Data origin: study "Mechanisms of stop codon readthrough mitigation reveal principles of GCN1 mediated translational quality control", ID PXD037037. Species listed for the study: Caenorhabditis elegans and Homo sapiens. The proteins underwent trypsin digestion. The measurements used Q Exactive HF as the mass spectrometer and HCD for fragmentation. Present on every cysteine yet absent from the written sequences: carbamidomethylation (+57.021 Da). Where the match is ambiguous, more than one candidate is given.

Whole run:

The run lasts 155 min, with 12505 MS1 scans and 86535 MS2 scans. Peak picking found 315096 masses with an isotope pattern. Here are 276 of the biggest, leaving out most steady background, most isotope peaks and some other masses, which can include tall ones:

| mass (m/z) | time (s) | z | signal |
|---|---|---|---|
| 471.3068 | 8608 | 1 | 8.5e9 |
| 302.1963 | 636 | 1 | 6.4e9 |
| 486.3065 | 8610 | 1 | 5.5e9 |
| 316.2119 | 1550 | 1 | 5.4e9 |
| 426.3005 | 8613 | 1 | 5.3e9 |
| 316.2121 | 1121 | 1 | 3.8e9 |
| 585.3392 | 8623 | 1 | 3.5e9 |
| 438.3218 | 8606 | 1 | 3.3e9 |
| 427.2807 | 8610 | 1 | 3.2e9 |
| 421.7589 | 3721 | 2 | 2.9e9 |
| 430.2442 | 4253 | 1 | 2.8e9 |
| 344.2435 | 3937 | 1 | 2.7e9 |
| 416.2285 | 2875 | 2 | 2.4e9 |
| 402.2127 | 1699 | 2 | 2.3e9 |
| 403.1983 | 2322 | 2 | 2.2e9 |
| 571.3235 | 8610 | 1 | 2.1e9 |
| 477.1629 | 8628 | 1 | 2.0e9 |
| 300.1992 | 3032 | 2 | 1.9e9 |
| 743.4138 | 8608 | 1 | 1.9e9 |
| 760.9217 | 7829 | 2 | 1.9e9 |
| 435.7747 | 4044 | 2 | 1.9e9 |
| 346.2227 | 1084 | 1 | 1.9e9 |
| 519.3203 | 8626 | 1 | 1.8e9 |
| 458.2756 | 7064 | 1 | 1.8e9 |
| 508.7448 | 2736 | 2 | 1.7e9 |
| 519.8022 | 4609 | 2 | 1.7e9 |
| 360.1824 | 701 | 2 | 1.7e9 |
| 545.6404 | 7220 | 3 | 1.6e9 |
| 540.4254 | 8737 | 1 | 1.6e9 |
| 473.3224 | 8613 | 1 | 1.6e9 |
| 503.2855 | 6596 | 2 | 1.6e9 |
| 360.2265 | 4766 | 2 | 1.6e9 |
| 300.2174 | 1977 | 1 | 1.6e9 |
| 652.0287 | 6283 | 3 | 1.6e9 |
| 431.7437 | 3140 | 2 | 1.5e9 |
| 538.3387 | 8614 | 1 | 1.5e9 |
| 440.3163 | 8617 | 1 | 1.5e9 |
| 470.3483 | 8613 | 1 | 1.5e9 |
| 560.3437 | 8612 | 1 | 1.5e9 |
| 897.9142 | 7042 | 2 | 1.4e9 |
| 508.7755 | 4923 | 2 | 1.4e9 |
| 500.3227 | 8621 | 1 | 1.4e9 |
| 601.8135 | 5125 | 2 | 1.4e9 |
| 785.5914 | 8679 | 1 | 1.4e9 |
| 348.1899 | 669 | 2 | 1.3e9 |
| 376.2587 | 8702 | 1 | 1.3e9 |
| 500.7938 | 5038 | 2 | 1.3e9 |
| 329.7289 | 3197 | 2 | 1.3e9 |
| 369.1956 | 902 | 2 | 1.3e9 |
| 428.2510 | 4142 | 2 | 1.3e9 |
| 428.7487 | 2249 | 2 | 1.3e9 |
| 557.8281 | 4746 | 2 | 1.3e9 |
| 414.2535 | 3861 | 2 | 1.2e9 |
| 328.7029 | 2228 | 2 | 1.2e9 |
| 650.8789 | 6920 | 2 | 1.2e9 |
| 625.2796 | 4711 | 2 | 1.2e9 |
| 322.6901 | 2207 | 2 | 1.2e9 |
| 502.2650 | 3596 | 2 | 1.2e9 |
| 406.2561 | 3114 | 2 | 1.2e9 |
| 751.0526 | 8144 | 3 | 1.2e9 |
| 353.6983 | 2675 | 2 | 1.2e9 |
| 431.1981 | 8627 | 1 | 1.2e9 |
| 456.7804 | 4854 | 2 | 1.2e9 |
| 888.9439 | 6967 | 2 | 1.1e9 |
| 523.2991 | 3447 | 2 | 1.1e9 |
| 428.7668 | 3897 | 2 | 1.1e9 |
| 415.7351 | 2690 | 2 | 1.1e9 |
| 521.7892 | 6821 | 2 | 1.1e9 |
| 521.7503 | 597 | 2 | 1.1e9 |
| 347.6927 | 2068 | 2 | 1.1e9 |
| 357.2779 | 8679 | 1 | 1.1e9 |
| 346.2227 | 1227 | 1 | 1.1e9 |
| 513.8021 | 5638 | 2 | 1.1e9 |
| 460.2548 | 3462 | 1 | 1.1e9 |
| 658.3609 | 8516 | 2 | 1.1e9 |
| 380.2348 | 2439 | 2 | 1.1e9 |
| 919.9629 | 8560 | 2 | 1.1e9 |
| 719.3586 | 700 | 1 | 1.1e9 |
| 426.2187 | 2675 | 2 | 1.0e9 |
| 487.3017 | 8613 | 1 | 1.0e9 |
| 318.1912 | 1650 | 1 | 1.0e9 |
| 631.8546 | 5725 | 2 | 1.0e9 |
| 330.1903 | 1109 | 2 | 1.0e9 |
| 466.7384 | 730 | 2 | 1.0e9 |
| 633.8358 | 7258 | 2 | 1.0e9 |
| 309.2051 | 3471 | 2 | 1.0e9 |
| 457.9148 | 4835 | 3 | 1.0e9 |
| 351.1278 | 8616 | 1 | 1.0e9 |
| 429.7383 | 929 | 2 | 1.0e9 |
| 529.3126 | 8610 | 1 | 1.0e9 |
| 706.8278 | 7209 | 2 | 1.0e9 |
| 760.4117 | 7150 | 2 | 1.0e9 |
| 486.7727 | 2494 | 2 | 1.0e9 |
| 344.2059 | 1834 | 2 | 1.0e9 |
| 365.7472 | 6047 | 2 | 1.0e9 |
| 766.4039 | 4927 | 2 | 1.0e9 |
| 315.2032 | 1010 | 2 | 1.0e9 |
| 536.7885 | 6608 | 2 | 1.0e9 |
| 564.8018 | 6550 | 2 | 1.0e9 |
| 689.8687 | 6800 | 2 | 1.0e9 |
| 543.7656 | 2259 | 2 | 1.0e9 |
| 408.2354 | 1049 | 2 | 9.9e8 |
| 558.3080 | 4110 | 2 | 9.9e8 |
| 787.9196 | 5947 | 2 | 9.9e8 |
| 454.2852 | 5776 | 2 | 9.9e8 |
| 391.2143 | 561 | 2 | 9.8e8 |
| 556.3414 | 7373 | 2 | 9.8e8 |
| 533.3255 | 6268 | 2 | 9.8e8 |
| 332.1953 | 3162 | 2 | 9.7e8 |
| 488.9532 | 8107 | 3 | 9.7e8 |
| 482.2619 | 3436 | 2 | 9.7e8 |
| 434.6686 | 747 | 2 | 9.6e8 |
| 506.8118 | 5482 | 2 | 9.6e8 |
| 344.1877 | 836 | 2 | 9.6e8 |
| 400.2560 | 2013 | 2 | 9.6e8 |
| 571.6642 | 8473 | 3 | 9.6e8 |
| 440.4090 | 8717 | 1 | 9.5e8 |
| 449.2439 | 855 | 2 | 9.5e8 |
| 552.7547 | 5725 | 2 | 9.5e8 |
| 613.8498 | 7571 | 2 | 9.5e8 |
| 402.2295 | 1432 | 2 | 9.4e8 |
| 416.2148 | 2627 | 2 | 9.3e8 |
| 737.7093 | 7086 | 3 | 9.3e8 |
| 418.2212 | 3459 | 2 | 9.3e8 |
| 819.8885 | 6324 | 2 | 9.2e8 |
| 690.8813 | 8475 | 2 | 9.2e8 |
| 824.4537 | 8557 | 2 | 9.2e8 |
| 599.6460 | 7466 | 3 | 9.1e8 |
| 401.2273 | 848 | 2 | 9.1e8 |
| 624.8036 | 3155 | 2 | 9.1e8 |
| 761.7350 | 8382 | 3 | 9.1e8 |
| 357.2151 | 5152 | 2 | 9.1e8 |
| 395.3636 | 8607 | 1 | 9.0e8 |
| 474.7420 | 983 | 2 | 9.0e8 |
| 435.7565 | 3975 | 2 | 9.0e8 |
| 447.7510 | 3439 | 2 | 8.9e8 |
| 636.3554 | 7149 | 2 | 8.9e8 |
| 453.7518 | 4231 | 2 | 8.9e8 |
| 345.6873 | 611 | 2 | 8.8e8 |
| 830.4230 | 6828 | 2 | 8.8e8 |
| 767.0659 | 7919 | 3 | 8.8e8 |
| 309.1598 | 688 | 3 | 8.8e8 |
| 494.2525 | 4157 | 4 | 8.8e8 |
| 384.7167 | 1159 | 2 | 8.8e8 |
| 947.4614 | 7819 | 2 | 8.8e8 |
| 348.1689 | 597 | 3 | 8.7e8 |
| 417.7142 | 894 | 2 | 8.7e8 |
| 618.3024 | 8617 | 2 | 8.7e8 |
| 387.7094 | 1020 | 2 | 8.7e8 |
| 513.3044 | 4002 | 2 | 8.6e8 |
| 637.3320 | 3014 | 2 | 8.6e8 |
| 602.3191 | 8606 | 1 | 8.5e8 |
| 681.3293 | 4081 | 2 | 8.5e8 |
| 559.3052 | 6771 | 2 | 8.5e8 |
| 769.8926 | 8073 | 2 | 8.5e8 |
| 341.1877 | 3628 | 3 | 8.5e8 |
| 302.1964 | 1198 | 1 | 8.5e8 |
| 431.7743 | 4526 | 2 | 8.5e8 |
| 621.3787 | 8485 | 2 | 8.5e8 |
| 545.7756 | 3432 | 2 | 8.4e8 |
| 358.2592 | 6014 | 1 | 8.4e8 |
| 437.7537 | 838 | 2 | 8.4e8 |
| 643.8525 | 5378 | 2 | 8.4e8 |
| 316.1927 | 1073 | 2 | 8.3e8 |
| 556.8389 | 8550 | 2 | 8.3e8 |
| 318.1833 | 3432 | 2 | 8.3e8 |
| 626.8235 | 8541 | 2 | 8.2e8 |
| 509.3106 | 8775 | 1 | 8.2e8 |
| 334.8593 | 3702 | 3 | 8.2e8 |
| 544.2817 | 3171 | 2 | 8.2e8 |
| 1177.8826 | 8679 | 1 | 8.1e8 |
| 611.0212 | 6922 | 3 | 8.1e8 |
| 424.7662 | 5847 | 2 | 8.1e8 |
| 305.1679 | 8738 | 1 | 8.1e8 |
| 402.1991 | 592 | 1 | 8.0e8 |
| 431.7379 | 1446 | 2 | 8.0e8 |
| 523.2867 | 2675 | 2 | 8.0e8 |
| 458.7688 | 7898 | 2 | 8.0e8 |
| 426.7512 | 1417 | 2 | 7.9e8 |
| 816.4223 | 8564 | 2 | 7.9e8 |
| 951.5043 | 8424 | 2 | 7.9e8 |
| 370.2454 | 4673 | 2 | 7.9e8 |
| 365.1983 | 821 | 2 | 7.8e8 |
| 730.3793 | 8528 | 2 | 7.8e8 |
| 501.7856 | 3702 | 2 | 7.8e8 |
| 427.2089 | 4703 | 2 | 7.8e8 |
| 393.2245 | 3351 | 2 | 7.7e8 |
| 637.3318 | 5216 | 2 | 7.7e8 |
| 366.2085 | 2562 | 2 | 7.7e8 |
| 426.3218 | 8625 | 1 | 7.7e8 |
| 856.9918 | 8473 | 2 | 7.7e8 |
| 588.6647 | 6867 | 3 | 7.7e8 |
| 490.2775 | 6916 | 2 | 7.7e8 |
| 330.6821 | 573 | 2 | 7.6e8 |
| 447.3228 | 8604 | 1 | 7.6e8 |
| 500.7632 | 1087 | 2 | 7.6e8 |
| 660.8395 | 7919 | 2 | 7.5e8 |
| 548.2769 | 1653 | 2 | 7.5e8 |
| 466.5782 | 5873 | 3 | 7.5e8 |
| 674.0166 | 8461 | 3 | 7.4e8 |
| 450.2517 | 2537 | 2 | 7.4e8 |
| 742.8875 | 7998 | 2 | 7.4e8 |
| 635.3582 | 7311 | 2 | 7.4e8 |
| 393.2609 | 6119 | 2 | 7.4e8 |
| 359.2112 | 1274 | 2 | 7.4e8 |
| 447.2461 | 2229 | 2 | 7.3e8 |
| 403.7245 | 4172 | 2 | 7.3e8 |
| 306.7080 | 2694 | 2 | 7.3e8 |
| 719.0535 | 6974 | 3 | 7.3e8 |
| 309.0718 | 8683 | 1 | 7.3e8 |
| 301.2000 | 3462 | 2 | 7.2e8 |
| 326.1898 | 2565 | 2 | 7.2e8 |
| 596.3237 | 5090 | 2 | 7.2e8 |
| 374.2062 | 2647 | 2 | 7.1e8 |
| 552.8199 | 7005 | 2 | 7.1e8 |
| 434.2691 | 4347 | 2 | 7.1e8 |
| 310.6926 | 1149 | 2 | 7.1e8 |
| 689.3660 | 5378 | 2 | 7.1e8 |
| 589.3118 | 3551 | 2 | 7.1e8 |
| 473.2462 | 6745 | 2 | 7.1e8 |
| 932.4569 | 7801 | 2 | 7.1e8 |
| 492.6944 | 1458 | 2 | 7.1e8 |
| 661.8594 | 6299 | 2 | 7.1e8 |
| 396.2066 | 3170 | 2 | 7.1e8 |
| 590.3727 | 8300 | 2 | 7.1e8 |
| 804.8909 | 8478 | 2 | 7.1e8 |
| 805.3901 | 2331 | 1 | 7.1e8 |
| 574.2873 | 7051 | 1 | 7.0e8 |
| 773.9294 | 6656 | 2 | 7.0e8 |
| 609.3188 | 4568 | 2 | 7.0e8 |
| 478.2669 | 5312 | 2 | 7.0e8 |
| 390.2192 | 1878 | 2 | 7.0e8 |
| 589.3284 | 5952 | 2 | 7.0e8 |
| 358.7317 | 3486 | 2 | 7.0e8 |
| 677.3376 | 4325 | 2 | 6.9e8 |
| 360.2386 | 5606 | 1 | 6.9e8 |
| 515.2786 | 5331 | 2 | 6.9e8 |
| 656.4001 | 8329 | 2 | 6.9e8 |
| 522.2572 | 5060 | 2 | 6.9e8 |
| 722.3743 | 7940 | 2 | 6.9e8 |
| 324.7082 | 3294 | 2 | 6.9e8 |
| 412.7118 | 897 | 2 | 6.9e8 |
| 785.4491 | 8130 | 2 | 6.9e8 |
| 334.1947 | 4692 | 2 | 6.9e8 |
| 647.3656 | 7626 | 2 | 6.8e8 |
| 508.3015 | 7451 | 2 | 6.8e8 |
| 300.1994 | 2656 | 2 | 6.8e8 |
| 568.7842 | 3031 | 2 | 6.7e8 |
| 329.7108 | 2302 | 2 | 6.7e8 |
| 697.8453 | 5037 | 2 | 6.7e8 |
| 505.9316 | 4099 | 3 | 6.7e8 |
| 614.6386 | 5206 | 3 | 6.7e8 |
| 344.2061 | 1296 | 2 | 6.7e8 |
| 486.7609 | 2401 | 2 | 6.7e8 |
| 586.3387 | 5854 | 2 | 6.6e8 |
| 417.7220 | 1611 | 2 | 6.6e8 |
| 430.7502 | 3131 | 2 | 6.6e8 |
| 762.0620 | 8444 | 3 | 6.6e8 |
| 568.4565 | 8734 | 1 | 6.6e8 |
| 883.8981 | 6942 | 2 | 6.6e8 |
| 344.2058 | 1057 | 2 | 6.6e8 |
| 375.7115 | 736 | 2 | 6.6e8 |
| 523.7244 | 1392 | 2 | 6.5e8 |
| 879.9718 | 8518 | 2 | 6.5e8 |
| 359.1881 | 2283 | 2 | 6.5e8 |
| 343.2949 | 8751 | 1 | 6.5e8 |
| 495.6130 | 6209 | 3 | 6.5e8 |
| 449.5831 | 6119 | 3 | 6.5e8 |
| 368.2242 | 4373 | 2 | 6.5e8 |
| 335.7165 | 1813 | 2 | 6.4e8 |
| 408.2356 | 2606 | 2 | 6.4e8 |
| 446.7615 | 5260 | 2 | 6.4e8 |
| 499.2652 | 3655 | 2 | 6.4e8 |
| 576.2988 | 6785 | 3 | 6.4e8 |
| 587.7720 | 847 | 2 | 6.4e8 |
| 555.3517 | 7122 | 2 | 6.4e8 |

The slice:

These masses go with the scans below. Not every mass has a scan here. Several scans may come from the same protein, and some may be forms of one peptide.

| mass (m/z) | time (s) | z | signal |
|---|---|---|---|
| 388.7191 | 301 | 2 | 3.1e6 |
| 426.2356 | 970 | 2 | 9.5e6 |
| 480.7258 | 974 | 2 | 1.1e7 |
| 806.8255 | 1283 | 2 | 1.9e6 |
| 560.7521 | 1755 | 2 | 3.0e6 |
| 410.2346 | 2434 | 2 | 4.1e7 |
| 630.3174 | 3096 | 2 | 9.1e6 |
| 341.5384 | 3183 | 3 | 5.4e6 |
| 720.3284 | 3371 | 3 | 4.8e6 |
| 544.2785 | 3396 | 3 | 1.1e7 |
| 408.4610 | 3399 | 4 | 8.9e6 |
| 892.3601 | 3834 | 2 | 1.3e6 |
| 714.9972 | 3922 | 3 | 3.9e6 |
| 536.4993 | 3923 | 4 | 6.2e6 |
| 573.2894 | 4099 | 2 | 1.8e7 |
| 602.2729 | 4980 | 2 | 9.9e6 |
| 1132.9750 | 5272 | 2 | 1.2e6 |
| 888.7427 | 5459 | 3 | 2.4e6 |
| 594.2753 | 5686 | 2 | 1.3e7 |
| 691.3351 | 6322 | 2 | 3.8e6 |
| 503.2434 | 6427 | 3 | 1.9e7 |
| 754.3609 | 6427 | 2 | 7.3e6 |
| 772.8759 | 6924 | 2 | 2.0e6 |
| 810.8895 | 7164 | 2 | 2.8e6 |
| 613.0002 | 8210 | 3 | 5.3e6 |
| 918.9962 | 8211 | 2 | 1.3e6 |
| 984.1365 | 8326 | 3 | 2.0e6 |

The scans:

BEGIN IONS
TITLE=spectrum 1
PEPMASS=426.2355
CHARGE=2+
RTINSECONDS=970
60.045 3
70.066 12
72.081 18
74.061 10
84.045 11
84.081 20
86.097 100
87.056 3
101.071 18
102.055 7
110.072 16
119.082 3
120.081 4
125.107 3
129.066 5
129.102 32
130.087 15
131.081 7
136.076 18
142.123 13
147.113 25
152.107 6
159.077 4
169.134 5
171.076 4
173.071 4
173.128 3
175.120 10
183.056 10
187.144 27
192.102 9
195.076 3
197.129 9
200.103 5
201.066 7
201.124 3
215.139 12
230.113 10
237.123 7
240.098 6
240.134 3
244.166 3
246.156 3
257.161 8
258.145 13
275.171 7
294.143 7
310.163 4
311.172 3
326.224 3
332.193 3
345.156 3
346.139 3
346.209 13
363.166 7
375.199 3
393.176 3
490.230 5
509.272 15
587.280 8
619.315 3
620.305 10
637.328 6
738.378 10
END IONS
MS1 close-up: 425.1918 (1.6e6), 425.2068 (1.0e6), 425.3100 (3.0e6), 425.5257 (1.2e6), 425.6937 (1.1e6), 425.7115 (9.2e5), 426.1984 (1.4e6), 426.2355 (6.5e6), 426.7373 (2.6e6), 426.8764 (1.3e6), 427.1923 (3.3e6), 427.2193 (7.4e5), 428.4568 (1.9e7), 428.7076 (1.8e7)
Proposed sequence: LTQYAQK
Reliability: firm
Source protein: Myelin regulatory factor homolog 2 (myrf-2, D9PTN5)
Identified fragments:
86.10	imm L/I
129.10	y1-H2O
187.14	a2
147.11	y1
84.08	imm K-NH3
101.07	imm Q
136.08	imm Y
130.09	y1-NH3
509.27	y4
346.21	y3
258.15	y2-NH3
215.14	b2
84.05	imm Q-NH3
230.11	int. TQ
74.06	imm T
620.31	y5-NH3
738.38	y6
197.13	b2-H2O
257.16	y2-H2O
275.17	y2
363.17	int. QYA
637.33	y5
200.10	int. AQ
393.18	int. TQY

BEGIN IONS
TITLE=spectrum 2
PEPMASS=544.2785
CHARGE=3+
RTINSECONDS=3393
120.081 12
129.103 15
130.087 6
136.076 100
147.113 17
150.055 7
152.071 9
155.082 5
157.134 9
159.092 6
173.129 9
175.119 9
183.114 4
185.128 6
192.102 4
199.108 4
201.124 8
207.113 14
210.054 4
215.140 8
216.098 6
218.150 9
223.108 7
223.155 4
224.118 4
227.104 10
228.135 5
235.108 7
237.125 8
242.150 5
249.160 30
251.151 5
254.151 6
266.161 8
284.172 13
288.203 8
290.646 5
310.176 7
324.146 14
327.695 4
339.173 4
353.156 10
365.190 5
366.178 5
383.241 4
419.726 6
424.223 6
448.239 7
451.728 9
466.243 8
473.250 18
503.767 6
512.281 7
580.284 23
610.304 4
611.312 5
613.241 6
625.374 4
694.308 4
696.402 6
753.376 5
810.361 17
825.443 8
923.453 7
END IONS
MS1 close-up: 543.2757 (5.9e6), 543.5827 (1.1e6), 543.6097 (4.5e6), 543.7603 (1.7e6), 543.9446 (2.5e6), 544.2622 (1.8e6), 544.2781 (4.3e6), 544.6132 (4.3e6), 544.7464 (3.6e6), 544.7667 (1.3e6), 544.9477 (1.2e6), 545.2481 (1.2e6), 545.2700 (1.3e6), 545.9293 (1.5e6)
Proposed sequence: SQHINPEEAIEVHK
Reliability: firm
Source protein: N-acyl-phosphatidylethanolamine-hydrolyzing phospholipase D 2 (nape-2, Q965X9)
Identified fragments:
580.28	b5
147.11	y1
129.10	y1-H2O
284.17	y2
353.16	b3
825.44	y7
466.24	b4
266.16	y2-H2O
512.28	y4
130.09	y1-NH3
696.40	y6
216.10	b2
365.19	int. HIN
366.18	int. EVH
290.65	b5++
625.37	y5
339.17	b6++
383.24	y3

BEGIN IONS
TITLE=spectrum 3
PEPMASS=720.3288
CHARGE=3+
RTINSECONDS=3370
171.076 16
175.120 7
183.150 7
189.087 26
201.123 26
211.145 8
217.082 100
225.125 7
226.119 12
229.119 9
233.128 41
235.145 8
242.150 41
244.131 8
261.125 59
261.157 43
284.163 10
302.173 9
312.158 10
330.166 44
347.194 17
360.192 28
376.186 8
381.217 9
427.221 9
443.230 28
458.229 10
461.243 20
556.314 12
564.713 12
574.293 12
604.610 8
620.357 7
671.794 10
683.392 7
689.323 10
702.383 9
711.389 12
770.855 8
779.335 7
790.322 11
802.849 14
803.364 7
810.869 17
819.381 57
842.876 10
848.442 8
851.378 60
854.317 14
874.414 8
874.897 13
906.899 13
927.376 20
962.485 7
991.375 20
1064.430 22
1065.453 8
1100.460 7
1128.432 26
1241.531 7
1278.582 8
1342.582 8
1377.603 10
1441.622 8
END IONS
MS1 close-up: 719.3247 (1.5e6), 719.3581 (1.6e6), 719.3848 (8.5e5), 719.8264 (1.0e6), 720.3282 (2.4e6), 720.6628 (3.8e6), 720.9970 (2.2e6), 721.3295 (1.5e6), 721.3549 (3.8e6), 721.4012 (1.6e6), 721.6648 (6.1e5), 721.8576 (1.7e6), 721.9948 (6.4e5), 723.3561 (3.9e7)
Proposed sequence: TDIQPYVTIHHNCGM(ox)DNK
Reliability: firm
Source protein: Transthyretin-like family protein (ttr-48, Q23378)
Identified fragments:
217.08	b2
851.38	y14++
261.13	int. PY
819.38	y14-CH4SO++
330.17	b3
261.16	y2
242.15	int. IQ
233.13	int. PY-CO
360.19	int. PYV
189.09	a2
201.12	int. VT
1128.43	y9
1064.43	y9-CH4SO
927.38	y8-CH4SO
991.38	y8
461.24	int. PYVT
854.32	y7
802.85	y13++
906.90	y15-NH3++
564.71	y9++
711.39	int. PYVTIH
226.12	int. QP
790.32	y7-CH4SO
458.23	b4
671.79	y11++
842.88	y14-NH3++
312.16	b3-H2O
302.17	a3
229.12	int. DI
1342.58	y11
376.19	y3
244.13	y2-NH3
770.86	y13-CH4SO++
1441.62	y12
1241.53	y10

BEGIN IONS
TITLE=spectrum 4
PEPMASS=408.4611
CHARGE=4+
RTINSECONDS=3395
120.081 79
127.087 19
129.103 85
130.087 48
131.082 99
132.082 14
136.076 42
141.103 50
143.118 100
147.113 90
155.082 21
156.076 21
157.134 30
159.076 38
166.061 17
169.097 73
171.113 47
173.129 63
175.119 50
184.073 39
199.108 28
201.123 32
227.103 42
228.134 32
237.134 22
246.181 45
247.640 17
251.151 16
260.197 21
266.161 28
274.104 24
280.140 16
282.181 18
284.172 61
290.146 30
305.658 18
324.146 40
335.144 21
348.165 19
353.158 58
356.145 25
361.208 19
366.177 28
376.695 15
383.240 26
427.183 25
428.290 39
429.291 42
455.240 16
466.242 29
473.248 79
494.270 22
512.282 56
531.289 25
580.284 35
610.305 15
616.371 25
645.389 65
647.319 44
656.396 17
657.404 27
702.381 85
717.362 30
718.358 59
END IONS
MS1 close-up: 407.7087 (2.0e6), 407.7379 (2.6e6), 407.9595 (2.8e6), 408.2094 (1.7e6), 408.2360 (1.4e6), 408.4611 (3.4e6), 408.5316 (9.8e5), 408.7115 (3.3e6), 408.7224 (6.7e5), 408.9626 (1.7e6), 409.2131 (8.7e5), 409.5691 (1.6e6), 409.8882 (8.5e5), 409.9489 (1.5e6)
The same neutral mass as scan 2, in a different charge state and at about the same time. Recurring here: scan 2's b3, b4, b5, y1, y2, y3 and y4.
Proposed sequence: SQHINPEEAIEVHK
Reliability: firm
Source protein: N-acyl-phosphatidylethanolamine-hydrolyzing phospholipase D 2 (nape-2, Q965X9)
Identified fragments:
147.11	y1
129.10	y1-H2O
284.17	y2
353.16	b3
512.28	y4
130.09	y1-NH3
580.28	b5
466.24	b4
266.16	y2-H2O
383.24	y3
494.27	y4-H2O
335.14	b3-H2O
247.64	y4-H2O++

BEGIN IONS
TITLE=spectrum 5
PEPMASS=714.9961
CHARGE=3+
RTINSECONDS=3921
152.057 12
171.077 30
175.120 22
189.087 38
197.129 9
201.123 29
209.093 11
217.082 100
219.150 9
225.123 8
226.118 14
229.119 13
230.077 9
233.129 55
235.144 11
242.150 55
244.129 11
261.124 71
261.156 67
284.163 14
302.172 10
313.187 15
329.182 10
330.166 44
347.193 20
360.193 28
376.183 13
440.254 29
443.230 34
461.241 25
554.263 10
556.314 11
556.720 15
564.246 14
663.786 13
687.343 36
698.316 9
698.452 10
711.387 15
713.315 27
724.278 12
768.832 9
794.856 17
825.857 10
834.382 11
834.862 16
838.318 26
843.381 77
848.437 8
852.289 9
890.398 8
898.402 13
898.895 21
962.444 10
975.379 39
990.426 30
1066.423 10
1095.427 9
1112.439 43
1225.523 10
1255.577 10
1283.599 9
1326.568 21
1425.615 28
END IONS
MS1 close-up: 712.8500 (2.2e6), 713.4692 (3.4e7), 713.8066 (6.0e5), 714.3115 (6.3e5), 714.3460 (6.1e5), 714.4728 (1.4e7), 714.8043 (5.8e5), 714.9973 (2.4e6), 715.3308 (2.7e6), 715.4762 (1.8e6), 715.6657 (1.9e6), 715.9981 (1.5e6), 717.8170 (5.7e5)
Against scan 3, this peptide measures about 16.00 Da lighter. Recurring here: that scan's b2, b3, y2 and y3. Shifted by that mass, divided by the ion's charge: that scan's y7 to 838.32, y8 to 975.38, y9 to 1112.44, y9++ to 556.72, y10 to 1225.52.
Proposed sequence: TDIQPYVTIHHNCGMDNK
Reliability: firm
Source protein: Transthyretin-like family protein (ttr-48, Q23378)
Identified fragments:
217.08	b2
843.38	y14++
261.12	int. PY
261.16	y2
233.13	int. PY-CO
242.15	int. IQ
330.17	b3
1112.44	y9
975.38	y8
189.09	a2
990.43	b17-NH3++
201.12	int. VT
360.19	int. PYV
838.32	y7
461.24	int. PYVT
898.90	y15-NH3++
1326.57	y11
794.86	y13++
834.86	y14-NH3++
711.39	int. PYVTIH
556.72	y9++
226.12	int. QP
564.25	y5
663.79	y11++
229.12	int. DI
898.40	y15-H2O++
376.18	y3
724.28	y6
244.13	y2-NH3
834.38	y14-H2O++
302.17	a3
1225.52	y10
230.08	int. DN

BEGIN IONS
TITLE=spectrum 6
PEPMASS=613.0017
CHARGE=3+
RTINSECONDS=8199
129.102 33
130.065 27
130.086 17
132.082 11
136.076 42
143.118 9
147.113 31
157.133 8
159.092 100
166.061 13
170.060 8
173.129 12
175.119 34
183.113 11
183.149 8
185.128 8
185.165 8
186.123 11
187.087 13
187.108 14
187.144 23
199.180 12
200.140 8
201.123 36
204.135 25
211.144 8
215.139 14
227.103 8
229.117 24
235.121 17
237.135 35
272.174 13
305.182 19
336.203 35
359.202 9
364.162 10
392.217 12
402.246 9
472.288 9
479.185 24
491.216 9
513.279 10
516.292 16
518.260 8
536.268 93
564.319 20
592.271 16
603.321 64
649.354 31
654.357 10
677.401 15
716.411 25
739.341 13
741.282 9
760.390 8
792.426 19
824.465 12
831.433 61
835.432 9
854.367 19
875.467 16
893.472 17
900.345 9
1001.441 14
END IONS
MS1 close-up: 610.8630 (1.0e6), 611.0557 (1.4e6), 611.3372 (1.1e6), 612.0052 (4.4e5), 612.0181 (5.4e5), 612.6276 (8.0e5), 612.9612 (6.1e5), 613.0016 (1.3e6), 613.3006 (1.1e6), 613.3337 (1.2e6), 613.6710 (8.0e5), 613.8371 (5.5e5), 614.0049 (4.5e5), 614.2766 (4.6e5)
Proposed sequence: VHVIDLDTIDISNLNR
Reliability: firm
Source protein: SUMO-activating enzyme subunit uba-2 (uba-2, Q9NAN1)
Identified fragments:
603.32	y5
831.43	y7
336.20	b3
237.14	b2
175.12	y1
716.41	y6
564.32	b5
792.43	b7
893.47	b8
875.47	b8-H2O
516.29	y4
677.40	b6
402.25	y3

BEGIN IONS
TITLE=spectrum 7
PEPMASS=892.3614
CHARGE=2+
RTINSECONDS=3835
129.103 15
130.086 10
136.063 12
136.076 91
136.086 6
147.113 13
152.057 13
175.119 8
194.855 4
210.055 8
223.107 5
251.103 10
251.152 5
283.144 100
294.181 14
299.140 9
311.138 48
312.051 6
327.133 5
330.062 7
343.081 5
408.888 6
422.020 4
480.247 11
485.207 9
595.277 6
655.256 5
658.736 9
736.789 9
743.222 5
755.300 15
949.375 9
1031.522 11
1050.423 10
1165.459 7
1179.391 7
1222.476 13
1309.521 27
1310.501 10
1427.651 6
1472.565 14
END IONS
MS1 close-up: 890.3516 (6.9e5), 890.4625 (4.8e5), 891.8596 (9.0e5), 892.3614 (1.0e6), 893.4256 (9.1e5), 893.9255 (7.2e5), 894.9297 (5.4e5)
Proposed sequence: FYYSGDTGHCDGEFK with an M+1 precursor
Reliability: firm
Source protein: N-acyl-phosphatidylethanolamine-hydrolyzing phospholipase D 2 (nape-2, Q965X9)
Identified fragments:
283.14	a2
136.08	imm Y
311.14	b2
1309.52	y12
755.30	y6
129.10	y1-H2O
294.18	y2
1472.57	y13
147.11	y1
1222.48	y11
480.25	y4
1050.42	y9
251.10	int. YS
130.09	y1-NH3
949.38	y8
736.79	y13++
299.14	int. YY-CO
1165.46	y10
595.28	y5
655.26	y12++
327.13	int. YY
223.11	int. YS-CO

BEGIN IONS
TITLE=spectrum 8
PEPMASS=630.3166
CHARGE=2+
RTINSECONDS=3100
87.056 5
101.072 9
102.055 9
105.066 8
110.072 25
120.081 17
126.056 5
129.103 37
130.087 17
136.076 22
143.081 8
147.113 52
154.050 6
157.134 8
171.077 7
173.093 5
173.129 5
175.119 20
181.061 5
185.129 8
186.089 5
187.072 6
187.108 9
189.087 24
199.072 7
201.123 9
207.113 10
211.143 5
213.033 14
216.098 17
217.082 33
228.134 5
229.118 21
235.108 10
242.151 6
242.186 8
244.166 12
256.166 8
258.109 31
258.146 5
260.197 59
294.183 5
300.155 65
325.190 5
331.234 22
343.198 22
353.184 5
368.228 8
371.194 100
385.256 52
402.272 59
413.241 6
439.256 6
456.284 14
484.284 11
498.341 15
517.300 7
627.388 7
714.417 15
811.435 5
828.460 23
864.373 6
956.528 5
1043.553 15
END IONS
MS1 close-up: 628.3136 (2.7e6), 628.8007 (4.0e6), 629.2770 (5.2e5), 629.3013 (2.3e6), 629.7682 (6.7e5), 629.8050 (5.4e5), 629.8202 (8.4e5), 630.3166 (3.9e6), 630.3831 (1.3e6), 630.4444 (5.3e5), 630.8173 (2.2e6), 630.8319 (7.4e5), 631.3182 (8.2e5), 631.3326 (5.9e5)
Proposed sequence: SESQNSEIPIR
Reliability: firm
Source protein: Myelin regulatory factor homolog 2 (myrf-2, D9PTN5)
Identified fragments:
385.26	y3
217.08	b2
189.09	a2
828.46	y7
175.12	y1
498.34	y4
1043.55	y9
714.42	y6
102.06	imm E
101.07	imm Q
368.23	y3-NH3
627.39	y5
199.07	b2-H2O
811.44	y7-NH3
87.06	imm N

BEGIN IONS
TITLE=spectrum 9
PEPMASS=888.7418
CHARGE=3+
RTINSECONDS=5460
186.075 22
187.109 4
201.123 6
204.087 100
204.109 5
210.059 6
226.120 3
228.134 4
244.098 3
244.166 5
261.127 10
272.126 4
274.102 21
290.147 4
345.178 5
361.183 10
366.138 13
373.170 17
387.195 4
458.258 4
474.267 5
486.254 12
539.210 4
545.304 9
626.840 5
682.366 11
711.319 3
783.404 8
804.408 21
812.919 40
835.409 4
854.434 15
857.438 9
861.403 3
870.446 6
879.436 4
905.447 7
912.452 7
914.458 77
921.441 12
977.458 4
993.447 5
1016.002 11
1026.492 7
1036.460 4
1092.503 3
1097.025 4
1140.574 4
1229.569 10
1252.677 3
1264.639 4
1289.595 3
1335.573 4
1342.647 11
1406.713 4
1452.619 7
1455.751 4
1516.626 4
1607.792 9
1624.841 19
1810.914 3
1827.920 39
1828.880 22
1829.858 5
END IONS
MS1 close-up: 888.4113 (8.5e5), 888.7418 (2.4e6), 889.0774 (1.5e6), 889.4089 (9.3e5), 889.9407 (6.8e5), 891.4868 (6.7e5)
Proposed sequence: SADVLLNETHALADR, glycosylated (about 1038 Da of glycan, composition uncertain), taking the precursor as the M+1 isotope peak
Reliability: good
Source protein: Laminin-like protein lam-2 (lam-2, Q18823)
Identified fragments:
204.09	HexNAc oxonium
914.46	Y1++
812.92	Y0++
1827.92	Y1
186.08	HexNAc-H2O oxonium
274.10	b3
1624.84	Y0
373.17	b4
366.14	HexHexNAc oxonium
486.25	b5
682.37	y6
1016.00	Y2++
361.18	y3
545.30	y5
783.40	y7
912.45	y8
1026.49	y9
345.18	a4
626.84	y11++
474.27	y4
290.15	y2
458.26	a5
1097.03	Y3++
228.13	int. LN
1264.64	b12
1252.68	y11

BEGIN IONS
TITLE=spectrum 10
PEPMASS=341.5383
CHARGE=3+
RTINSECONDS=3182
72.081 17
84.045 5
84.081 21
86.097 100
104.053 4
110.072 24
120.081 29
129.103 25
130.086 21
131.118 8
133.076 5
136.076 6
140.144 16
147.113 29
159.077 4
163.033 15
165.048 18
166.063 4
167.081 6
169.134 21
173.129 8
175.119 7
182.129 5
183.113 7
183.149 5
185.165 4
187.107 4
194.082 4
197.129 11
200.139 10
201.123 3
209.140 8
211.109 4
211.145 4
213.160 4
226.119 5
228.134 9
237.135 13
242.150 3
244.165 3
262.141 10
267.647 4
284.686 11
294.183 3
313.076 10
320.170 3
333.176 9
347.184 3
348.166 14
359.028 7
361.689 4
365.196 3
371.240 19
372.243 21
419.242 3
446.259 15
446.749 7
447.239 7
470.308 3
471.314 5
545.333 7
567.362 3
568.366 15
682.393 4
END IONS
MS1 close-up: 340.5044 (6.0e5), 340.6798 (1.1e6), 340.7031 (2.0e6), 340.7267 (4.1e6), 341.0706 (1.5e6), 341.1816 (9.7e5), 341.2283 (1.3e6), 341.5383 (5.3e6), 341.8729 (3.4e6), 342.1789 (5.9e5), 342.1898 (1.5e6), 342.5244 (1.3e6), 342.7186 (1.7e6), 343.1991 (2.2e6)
Proposed sequence: LQVHVLADK
Reliability: firm
Source protein: Myelin regulatory factor homolog 2 (myrf-2, D9PTN5)
Identified fragments:
86.10	imm L/I
147.11	y1
129.10	y1-H2O
110.07	imm H
84.08	imm K-NH3
130.09	y1-NH3
72.08	imm V
446.26	y4
262.14	y2
333.18	y3
228.13	y6+++
446.75	y8-NH3++
545.33	y5
84.05	imm Q-NH3
682.39	y6
242.15	b2
365.20	int. QVH

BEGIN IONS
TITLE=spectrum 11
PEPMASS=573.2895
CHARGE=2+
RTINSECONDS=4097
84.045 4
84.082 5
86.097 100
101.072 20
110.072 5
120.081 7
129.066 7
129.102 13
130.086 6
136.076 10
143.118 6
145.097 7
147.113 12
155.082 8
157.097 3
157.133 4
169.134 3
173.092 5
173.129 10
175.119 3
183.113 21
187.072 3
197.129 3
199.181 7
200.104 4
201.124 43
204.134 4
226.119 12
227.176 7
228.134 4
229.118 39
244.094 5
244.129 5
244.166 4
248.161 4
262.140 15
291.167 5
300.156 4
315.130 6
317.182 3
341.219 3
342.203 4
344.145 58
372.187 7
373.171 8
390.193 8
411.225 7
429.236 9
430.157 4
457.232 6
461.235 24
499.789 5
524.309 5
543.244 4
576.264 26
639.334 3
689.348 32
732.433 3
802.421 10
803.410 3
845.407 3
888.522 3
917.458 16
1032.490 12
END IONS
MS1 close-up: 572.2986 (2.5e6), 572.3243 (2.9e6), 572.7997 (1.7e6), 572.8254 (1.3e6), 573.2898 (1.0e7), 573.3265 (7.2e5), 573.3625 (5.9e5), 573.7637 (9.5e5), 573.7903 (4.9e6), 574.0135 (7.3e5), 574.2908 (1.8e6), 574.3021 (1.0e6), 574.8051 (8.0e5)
Proposed sequence: LDDIIDAQDK
Reliability: firm
Source protein: Laminin-like protein lam-2 (lam-2, Q18823)
Identified fragments:
86.10	imm L/I
344.15	b3
201.12	a2
229.12	b2
689.35	y6
576.26	y5
461.24	y4
101.07	imm Q
917.46	y8
262.14	y2
129.10	y1-H2O
147.11	y1
1032.49	y9
429.24	a4
373.17	y3-NH3
227.18	int. II
199.18	int. II-CO
372.19	y3-H2O
315.13	int. DAQ
457.23	b4
130.09	y1-NH3
244.09	int. QD
84.08	imm K-NH3
244.13	y2-H2O
84.05	imm Q-NH3
300.16	int. IDA
430.16	int. DAQD
200.10	int. AQ
342.20	int. DII
187.07	int. DA

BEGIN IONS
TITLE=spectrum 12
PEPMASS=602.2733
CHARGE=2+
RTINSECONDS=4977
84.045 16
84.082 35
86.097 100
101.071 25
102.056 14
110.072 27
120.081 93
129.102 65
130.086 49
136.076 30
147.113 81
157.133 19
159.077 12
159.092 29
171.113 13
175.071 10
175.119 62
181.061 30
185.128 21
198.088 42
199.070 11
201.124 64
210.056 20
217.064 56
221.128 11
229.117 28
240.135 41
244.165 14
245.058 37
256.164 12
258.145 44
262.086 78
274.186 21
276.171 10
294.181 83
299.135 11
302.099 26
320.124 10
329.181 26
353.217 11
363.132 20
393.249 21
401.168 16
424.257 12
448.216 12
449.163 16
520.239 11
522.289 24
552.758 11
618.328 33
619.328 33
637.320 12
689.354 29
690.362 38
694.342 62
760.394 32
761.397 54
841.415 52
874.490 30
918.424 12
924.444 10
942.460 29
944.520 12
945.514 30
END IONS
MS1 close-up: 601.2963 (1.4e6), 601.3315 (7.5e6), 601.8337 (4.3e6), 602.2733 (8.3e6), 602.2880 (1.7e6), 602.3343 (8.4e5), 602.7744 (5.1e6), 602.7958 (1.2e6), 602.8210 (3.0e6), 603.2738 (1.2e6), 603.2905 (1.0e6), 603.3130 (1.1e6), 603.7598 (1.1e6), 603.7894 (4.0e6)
Proposed sequence: M(ox)NTFGDEVFK
Reliability: firm
Source protein: Laminin-like protein lam-2 (lam-2, Q18823)
Identified fragments:
120.08	imm F
294.18	y2
147.11	y1
262.09	b2
129.10	y1-H2O
694.34	y6
841.42	y7
130.09	y1-NH3
198.09	b2-CH4SO
245.06	b2-NH3
84.08	imm K-NH3
942.46	y8
302.10	int. GDE
522.29	y4
393.25	y3
363.13	b3
401.17	int. GDEV
84.05	imm E-H2O
102.06	imm E
637.32	y5
299.14	b3-CH4SO
520.24	y9-NH3++
924.44	y8-H2O
320.12	int. FGD
276.17	y2-H2O

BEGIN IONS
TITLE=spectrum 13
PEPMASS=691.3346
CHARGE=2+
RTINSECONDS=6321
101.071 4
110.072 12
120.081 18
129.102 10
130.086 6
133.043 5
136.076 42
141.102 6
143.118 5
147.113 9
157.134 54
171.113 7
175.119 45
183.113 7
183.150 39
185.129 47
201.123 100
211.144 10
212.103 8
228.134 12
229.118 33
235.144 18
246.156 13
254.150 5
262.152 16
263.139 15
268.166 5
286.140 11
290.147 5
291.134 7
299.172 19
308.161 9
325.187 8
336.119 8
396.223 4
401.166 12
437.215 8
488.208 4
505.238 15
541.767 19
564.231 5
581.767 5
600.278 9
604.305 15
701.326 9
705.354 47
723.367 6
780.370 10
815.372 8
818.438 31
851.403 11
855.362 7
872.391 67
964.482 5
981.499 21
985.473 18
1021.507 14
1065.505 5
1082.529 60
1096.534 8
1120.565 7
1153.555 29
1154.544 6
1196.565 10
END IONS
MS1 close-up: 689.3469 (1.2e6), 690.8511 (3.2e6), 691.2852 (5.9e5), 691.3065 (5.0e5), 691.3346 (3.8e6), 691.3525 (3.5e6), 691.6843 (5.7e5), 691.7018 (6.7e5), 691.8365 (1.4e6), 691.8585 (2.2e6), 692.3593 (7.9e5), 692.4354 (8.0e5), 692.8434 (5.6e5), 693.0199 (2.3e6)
Proposed sequence: DLGDYLTVNESR
Reliability: firm
Source protein: Myelin regulatory factor homolog 2 (myrf-2, D9PTN5)
Identified fragments:
201.12	a2
705.35	y6
175.12	y1
136.08	imm Y
229.12	b2
818.44	y7
1153.56	y10
981.50	y8
262.15	y2
505.24	y4
604.31	y5
401.17	b4
286.14	b3
1096.53	y9
336.12	int. GDY
171.11	int. LG
964.48	y8-NH3
564.23	b5
143.12	int. LG-CO
488.21	y4-NH3
Further peaks fit a co-eluting peptide: ALNPIGNTYFDR/2 at m/z 690.85, with b2 185.13, y2 290.15, b3 299.17, b4 396.22, y3 437.22, y4 600.28, y5 701.33, y6 815.37, y7 872.39, y8 985.47, y9 1082.53, y10 1196.57

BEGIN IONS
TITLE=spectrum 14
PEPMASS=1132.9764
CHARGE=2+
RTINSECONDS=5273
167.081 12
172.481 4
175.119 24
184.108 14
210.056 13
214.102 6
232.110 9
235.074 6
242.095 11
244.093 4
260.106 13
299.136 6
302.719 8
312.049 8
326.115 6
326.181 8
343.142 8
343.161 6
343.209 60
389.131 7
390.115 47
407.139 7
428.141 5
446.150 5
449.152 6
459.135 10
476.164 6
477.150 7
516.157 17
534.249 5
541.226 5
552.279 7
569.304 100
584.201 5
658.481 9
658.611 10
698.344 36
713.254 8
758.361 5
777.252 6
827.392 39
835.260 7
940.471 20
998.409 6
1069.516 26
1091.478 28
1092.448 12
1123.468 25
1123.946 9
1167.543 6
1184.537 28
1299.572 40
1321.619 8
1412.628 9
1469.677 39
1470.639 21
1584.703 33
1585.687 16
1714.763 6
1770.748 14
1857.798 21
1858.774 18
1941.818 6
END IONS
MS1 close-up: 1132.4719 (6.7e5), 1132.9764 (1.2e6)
Proposed sequence: QMM(ox)SGEDGLDDEIEEPEPAR with an M+1 precursor
Reliability: firm
Source protein: ABC-type antigen peptide transporter (haf-9, O44897)
Identified fragments:
569.30	y5
343.21	y3
390.12	b3-NH3
1299.57	y11
827.39	y7
1469.68	y13
698.34	y6
1584.70	y14
1184.54	y10
1069.52	y9
1123.47	precursor-H2O++
175.12	y1
1857.80	y17
940.47	y8
1770.75	y16
260.11	b2
242.10	b2-H2O
232.11	a2
1123.95	precursor-NH3++
326.18	y3-NH3
343.14	b3-CH4SO
552.28	y5-NH3
835.26	b8-NH3
389.13	b3-H2O
477.15	b4-NH3
407.14	b3
777.25	b7-H2O
476.16	b4-H2O
235.07	int. M(ox)S

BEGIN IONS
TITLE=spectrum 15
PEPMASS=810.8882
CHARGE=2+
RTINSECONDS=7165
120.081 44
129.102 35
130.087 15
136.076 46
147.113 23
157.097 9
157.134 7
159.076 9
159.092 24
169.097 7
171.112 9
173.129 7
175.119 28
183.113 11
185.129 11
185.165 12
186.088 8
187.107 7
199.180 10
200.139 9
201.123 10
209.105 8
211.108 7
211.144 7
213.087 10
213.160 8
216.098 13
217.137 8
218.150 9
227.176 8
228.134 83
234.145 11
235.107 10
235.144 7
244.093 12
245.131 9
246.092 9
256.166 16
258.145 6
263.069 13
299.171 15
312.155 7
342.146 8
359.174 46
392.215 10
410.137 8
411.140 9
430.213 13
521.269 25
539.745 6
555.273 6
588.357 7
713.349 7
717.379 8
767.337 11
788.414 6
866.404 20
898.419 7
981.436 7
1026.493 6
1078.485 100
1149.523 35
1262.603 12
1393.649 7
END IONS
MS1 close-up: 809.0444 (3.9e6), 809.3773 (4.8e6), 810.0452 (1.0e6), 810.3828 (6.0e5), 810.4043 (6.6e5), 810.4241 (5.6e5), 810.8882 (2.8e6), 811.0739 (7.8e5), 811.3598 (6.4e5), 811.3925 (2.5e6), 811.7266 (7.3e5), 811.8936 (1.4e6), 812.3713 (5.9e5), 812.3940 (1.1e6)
Proposed sequence: LNMLAPDVMDSATSR
Reliability: firm
Source protein: SUMO-activating enzyme subunit uba-2 (uba-2, Q9NAN1)
Identified fragments:
1078.49	y10
228.13	b2
359.17	b3
1149.52	y11
175.12	y1
521.27	y5
866.40	y8
430.21	int. NMLA
1262.60	y12
767.34	y7
185.13	int. LA
213.09	int. PD
246.09	int. NM
200.14	a2
159.08	int. SA
245.13	int. ML
342.15	b3-NH3
217.14	int. ML-CO
157.13	int. LA-CO
312.16	int. PDV
1393.65	y13
169.10	int. AP
211.11	b2-NH3
981.44	y9
539.75	y10++

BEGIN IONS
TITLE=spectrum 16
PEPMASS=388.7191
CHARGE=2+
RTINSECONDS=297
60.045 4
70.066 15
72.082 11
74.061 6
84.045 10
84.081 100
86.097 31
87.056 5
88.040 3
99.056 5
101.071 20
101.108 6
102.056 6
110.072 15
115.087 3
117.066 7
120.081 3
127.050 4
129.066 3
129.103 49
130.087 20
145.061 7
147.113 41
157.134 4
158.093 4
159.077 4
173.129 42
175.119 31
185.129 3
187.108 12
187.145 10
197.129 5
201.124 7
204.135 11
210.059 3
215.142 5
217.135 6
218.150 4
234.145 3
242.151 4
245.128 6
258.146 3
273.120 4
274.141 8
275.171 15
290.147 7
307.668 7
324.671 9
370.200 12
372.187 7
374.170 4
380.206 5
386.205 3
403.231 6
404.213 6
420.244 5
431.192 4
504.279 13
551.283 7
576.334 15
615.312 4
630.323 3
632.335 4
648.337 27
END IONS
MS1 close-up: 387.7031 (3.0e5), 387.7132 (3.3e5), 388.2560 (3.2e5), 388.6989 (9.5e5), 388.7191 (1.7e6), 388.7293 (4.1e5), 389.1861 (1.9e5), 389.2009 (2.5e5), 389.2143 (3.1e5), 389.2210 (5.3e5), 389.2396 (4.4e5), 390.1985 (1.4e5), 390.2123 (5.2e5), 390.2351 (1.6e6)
Proposed sequence: KPFEGAK
Reliability: firm
Source protein: Transthyretin-like family protein (ttr-48, Q23378)
Identified fragments:
84.08	imm K-NH3
129.10	y1-H2O
147.11	y1
648.34	y6
130.09	y1-NH3
70.07	imm P
275.17	y3
84.05	imm E-H2O
324.67	y6++
551.28	y5
201.12	y2-NH3
404.21	y4
101.11	a1
102.06	imm E
380.21	precursor-NH3++
218.15	y2
374.17	int. PFE
431.19	int. PFEG
258.15	y3-NH3
386.21	y4-H2O
630.32	b6
120.08	imm F

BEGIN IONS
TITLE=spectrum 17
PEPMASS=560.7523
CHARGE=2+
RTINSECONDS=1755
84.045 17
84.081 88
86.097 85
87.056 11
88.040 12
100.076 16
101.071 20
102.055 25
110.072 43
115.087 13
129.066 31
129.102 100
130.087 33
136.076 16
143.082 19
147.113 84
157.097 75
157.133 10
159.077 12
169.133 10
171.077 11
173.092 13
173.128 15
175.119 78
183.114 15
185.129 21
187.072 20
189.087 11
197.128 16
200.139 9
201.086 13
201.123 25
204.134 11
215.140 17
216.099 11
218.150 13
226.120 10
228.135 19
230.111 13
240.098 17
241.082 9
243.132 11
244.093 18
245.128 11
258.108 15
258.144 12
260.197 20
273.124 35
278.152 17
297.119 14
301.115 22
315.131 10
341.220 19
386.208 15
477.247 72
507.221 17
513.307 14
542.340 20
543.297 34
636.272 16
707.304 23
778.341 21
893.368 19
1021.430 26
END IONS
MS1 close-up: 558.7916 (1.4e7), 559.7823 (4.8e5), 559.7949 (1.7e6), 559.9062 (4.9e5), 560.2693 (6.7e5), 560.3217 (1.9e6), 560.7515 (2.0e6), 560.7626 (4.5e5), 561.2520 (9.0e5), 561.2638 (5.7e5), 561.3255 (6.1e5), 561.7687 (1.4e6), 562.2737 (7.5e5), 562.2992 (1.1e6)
Proposed sequence: VGADAAENDMK
Reliability: firm
Source protein: Laminin-like protein lam-2 (lam-2, Q18823)
Identified fragments:
129.10	a2
84.08	imm K-NH3
147.11	y1
157.10	b2
130.09	y1-NH3
1021.43	y10
102.06	imm E
707.30	y6
778.34	y7
893.37	y8
228.14	b3
244.09	int. GAD
278.15	y2
507.22	y4
84.05	imm E-H2O
636.27	y5
258.11	int. ADA
297.12	int. AEN-H2O
88.04	imm D
87.06	imm N
315.13	int. AEN
200.14	a3

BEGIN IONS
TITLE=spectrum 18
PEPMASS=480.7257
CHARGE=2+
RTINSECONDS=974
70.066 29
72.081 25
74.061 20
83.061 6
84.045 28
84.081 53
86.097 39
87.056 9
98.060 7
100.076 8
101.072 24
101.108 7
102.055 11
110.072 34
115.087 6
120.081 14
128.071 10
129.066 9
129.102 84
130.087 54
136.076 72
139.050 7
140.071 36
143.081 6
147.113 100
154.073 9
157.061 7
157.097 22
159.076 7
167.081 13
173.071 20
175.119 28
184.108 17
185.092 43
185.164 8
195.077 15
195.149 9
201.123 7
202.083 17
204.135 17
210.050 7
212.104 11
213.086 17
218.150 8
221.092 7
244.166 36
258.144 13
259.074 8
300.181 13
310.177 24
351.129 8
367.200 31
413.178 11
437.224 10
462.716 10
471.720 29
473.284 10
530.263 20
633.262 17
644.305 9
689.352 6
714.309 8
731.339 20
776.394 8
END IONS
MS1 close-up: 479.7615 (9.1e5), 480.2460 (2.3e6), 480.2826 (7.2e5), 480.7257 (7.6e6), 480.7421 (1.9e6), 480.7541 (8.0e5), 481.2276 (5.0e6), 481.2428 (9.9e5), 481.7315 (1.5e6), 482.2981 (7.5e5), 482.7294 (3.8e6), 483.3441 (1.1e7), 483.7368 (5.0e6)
Proposed sequence: QTSNYGYK
Reliability: firm
Source protein: Transthyretin-like family protein (ttr-48, Q23378)
Identified fragments:
147.11	y1
129.10	y1-H2O
136.08	imm Y
130.09	y1-NH3
84.08	imm K-NH3
367.20	y3
471.72	precursor-H2O++
84.05	imm Q-NH3
101.07	a1
310.18	y2
74.06	imm T
731.34	y6
530.26	y4
213.09	b2-NH3
633.26	b6-H2O
413.18	b4-H2O
212.10	b2-H2O
644.31	y5
87.06	imm N
714.31	y6-NH3
101.11	imm K

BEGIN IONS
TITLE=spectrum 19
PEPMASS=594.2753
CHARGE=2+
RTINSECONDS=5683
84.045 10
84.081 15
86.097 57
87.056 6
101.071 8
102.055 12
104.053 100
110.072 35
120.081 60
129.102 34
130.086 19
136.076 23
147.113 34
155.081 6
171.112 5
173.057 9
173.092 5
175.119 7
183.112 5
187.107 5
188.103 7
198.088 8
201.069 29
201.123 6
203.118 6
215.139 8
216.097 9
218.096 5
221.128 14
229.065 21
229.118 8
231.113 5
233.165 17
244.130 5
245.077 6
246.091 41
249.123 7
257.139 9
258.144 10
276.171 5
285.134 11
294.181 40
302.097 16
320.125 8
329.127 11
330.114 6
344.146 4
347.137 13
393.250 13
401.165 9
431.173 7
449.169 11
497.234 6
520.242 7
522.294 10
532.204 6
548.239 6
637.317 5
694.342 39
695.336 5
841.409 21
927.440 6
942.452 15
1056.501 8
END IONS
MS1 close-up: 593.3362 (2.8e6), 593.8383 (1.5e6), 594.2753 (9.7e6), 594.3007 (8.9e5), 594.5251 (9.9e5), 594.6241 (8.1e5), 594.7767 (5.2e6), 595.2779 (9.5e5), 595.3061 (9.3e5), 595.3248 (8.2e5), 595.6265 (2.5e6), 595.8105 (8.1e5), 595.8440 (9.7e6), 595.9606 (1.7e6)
Relative to scan 12, the neutral mass is about 16.00 Da lighter. Recurring here: that scan's y1, y2, y3, y4, y5, y6, y7 and y8. Shifted by that mass: scan 12's b2 to 246.09, b3 to 347.14.
Proposed sequence: MNTFGDEVFK
Reliability: firm
Source protein: Laminin-like protein lam-2 (lam-2, Q18823)
Identified fragments:
104.05	imm M
120.08	imm F
246.09	b2
294.18	y2
694.34	y6
129.10	y1-H2O
147.11	y1
841.41	y7
229.07	b2-NH3
130.09	y1-NH3
302.10	int. GDE
84.08	imm K-NH3
942.45	y8
221.13	int. TF-CO
393.25	y3
347.14	b3
102.06	imm E
449.17	int. FGDE
329.13	b3-H2O
522.29	y4
84.05	imm E-H2O
401.17	int. GDEV
216.10	int. NT
173.06	int. GD
320.13	int. FGD
198.09	int. NT-H2O
229.12	int. EV
1056.50	y9
520.24	y9-NH3++
249.12	int. TF
188.10	int. NT-CO
201.12	int. EV-CO
245.08	int. DE
330.11	b3-NH3
87.06	imm N
231.11	int. TF-H2O
218.10	a2
276.17	y2-H2O
637.32	y5
344.15	int. DEV

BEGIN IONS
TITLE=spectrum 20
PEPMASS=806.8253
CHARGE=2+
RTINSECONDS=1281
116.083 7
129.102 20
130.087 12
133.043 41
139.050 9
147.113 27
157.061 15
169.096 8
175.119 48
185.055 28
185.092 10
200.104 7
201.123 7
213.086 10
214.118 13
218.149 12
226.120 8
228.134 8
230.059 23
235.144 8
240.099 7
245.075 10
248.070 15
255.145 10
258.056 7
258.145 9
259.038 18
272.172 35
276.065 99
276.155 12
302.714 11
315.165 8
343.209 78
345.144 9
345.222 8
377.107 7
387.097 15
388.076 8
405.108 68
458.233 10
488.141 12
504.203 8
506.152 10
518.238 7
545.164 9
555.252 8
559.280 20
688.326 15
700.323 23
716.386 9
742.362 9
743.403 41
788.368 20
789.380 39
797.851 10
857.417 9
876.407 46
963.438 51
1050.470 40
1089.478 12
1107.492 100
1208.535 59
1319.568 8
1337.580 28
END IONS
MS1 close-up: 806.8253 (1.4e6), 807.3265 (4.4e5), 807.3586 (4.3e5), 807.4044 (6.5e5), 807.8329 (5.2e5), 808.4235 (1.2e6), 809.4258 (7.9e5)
Proposed sequence: CDETGSSSTETDAPR
Reliability: firm
Source protein: Myelin regulatory factor homolog 2 (myrf-2, D9PTN5)
Identified fragments:
1107.49	y11
276.07	b2
343.21	y3
405.11	b3
1208.54	y12
963.44	y9
175.12	y1
876.41	y8
133.04	a1
1050.47	y10
789.38	y7
272.17	y2
1337.58	y13
559.28	y5
688.33	y6
248.07	a2
387.10	b3-H2O
488.14	b4-H2O
1089.48	y11-H2O
458.23	y4
506.15	b4
245.08	int. DE
255.15	y2-NH3
545.16	b5-H2O
169.10	int. AP
1319.57	y13-H2O
258.06	b2-H2O

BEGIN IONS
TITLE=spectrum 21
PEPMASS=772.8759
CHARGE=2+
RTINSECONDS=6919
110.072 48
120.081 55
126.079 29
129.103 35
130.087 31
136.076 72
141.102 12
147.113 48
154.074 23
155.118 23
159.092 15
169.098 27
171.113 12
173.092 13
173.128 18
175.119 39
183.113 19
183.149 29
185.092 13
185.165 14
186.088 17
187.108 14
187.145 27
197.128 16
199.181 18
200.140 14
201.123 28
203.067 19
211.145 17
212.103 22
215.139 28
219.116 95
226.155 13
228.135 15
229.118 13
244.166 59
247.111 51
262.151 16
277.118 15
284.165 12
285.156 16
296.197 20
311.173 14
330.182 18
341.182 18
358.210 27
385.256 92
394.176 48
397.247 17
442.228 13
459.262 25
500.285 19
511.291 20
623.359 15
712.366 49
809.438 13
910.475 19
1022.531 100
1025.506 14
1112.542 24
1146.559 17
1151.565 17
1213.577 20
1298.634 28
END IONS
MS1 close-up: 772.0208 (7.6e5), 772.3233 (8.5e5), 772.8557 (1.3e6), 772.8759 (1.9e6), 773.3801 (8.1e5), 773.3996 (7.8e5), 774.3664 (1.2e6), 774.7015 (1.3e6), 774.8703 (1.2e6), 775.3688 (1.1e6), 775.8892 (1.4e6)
Proposed sequence: M(ox)VFEPNVPDDPLR
Reliability: firm
Source protein: CRAL-TRIO domain-containing protein (unc-73, O61528)
Identified fragments:
1022.53	y9
219.12	a2
385.26	y3
120.08	imm F
247.11	b2
712.37	y6
394.18	b3
175.12	y1
1298.63	y11
500.29	y4
183.11	b2-CH4SO
330.18	b3-CH4SO
1151.57	y10
311.17	int. PNV

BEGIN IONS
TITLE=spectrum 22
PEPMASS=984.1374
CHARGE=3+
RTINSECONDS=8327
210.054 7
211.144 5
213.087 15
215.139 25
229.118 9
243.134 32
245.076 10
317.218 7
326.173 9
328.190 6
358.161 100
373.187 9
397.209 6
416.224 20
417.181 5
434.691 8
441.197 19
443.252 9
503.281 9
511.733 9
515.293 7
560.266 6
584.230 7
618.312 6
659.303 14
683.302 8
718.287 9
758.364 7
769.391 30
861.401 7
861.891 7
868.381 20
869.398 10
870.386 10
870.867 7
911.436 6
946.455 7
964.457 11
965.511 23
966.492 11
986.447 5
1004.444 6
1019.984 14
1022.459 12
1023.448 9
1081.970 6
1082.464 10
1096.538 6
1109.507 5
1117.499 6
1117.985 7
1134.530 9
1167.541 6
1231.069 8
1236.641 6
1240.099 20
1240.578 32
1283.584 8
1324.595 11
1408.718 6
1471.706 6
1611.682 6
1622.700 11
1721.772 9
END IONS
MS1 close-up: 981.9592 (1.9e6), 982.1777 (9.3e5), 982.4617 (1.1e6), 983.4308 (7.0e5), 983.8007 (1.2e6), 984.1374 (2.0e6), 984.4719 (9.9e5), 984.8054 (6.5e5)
Proposed sequence: LEDLPDLDFAVVSHDHYDHLDADAVK with an M+1 precursor
Reliability: good
Source protein: N-acyl-phosphatidylethanolamine-hydrolyzing phospholipase D 2 (nape-2, Q965X9) (or a close relative)
Identified fragments:
358.16	b3
243.13	b2
215.14	a2
1240.10	y22++
441.20	int. DLPD
1019.98	y18++
659.30	int. PDLDFA
1622.70	y14
503.28	y5
1721.77	y15
326.17	int. DLP
1231.07	y22-H2O++
1283.58	y11
946.46	y17++
861.40	y15++
317.22	y3
618.31	y6
911.44	b8

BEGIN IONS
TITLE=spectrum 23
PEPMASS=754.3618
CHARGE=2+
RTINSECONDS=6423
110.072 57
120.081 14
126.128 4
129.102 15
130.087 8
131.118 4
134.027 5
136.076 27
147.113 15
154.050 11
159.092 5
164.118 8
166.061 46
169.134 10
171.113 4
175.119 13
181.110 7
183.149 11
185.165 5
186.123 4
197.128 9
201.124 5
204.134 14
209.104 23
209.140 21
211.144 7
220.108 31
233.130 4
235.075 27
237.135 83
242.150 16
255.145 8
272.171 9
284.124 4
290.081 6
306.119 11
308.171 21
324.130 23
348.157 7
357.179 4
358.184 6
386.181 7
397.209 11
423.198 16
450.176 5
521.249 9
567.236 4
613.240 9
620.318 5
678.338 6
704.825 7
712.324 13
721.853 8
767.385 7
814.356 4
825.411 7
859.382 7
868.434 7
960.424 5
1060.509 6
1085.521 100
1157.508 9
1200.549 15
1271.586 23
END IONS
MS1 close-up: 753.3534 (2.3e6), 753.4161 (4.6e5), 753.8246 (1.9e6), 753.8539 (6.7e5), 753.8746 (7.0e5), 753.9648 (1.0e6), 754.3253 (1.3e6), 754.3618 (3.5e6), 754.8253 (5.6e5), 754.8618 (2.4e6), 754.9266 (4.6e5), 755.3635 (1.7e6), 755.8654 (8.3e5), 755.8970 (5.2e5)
Proposed sequence: VHADPYFGWYPR
Reliability: firm
Source protein: Laminin-like protein lam-2 (lam-2, Q18823)
Identified fragments:
1085.52	y8
237.14	b2
110.07	imm H
136.08	imm Y
324.13	int. HAD
209.10	int. HA
1271.59	y10
209.14	a2
308.17	b3
423.20	b4
1200.55	y9
120.08	imm F
175.12	y1
272.17	y2
255.15	y2-NH3
704.83	y11++
825.41	y6
181.11	int. HA-CO
678.34	y5
159.09	imm W
814.36	int. PYFGWY
284.12	int. ADP

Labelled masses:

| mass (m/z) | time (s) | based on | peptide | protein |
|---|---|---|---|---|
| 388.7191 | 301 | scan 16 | KPFEGAK | ttr-48 |
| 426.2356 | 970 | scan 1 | LTQYAQK | myrf-2 |
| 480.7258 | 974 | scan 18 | QTSNYGYK | ttr-48 |
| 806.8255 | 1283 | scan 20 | CDETGSSSTETDAPR | myrf-2 |
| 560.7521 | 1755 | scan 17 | VGADAAENDMK | lam-2 |
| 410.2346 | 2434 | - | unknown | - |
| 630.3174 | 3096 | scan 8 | SESQNSEIPIR | myrf-2 |
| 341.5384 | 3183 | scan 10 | LQVHVLADK | myrf-2 |
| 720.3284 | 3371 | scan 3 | TDIQPYVTIHHNCGM(ox)DNK | ttr-48 |
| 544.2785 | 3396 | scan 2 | SQHINPEEAIEVHK | nape-2 |
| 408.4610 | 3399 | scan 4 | SQHINPEEAIEVHK | nape-2 |
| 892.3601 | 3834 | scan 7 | FYYSGDTGHCDGEFK with an M+1 precursor | nape-2 |
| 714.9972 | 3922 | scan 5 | TDIQPYVTIHHNCGMDNK | ttr-48 |
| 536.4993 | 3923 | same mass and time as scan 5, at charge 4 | TDIQPYVTIHHNCGMDNK | ttr-48 |
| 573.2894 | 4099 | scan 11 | LDDIIDAQDK | lam-2 |
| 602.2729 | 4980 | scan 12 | M(ox)NTFGDEVFK | lam-2 |
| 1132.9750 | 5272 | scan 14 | QMM(ox)SGEDGLDDEIEEPEPAR with an M+1 precursor | haf-9 |
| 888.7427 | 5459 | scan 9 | SADVLLNETHALADR, glycosylated (about 1038 Da of glycan, composition uncertain), taking the precursor as the M+1 isotope peak | lam-2 |
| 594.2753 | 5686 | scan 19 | MNTFGDEVFK | lam-2 |
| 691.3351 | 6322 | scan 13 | DLGDYLTVNESR | myrf-2 |
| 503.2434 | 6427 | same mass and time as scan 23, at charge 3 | VHADPYFGWYPR | lam-2 |
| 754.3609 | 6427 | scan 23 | VHADPYFGWYPR | lam-2 |
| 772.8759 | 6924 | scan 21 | M(ox)VFEPNVPDDPLR | unc-73 |
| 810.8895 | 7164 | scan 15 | LNMLAPDVMDSATSR | uba-2 |
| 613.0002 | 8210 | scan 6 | VHVIDLDTIDISNLNR | uba-2 |
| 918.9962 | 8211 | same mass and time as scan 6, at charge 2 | VHVIDLDTIDISNLNR | uba-2 |
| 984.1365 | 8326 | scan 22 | LEDLPDLDFAVVSHDHYDHLDADAVK with an M+1 precursor | nape-2 (or a close relative) |

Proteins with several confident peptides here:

- Scans 1, 8, 10, 13 and 20: 5 peptides of Myelin regulatory factor homolog 2 (myrf-2, D9PTN5). These scans cover residues 345-353, 410-420, 625-636, 670-676 and 930-944 of its 1009 residues.
- Scans 2, 4, 7 and 22: 3 peptides of N-acyl-phosphatidylethanolamine-hydrolyzing phospholipase D 2 (nape-2, Q965X9). These scans cover residues 129-154, 242-256 and 283-296 of its 355 residues. 1 of the peptides could also come from a close relative.
- Scans 3, 5, 16 and 18: 3 peptides of Transthyretin-like family protein (ttr-48, Q23378). These scans cover residues 44-50 and 94-119 of its 164 residues.
- Scans 6 and 15: 2 peptides of SUMO-activating enzyme subunit uba-2 (uba-2, Q9NAN1). These scans cover residues 40-55 and 463-477 of its 582 residues.
- Scans 9, 11, 12, 17, 19 and 23: 5 peptides of Laminin-like protein lam-2 (lam-2, Q18823). These scans cover residues 257-266, 635-646, 1140-1150, 1419-1428 and 1446-1460 of its 1633 residues.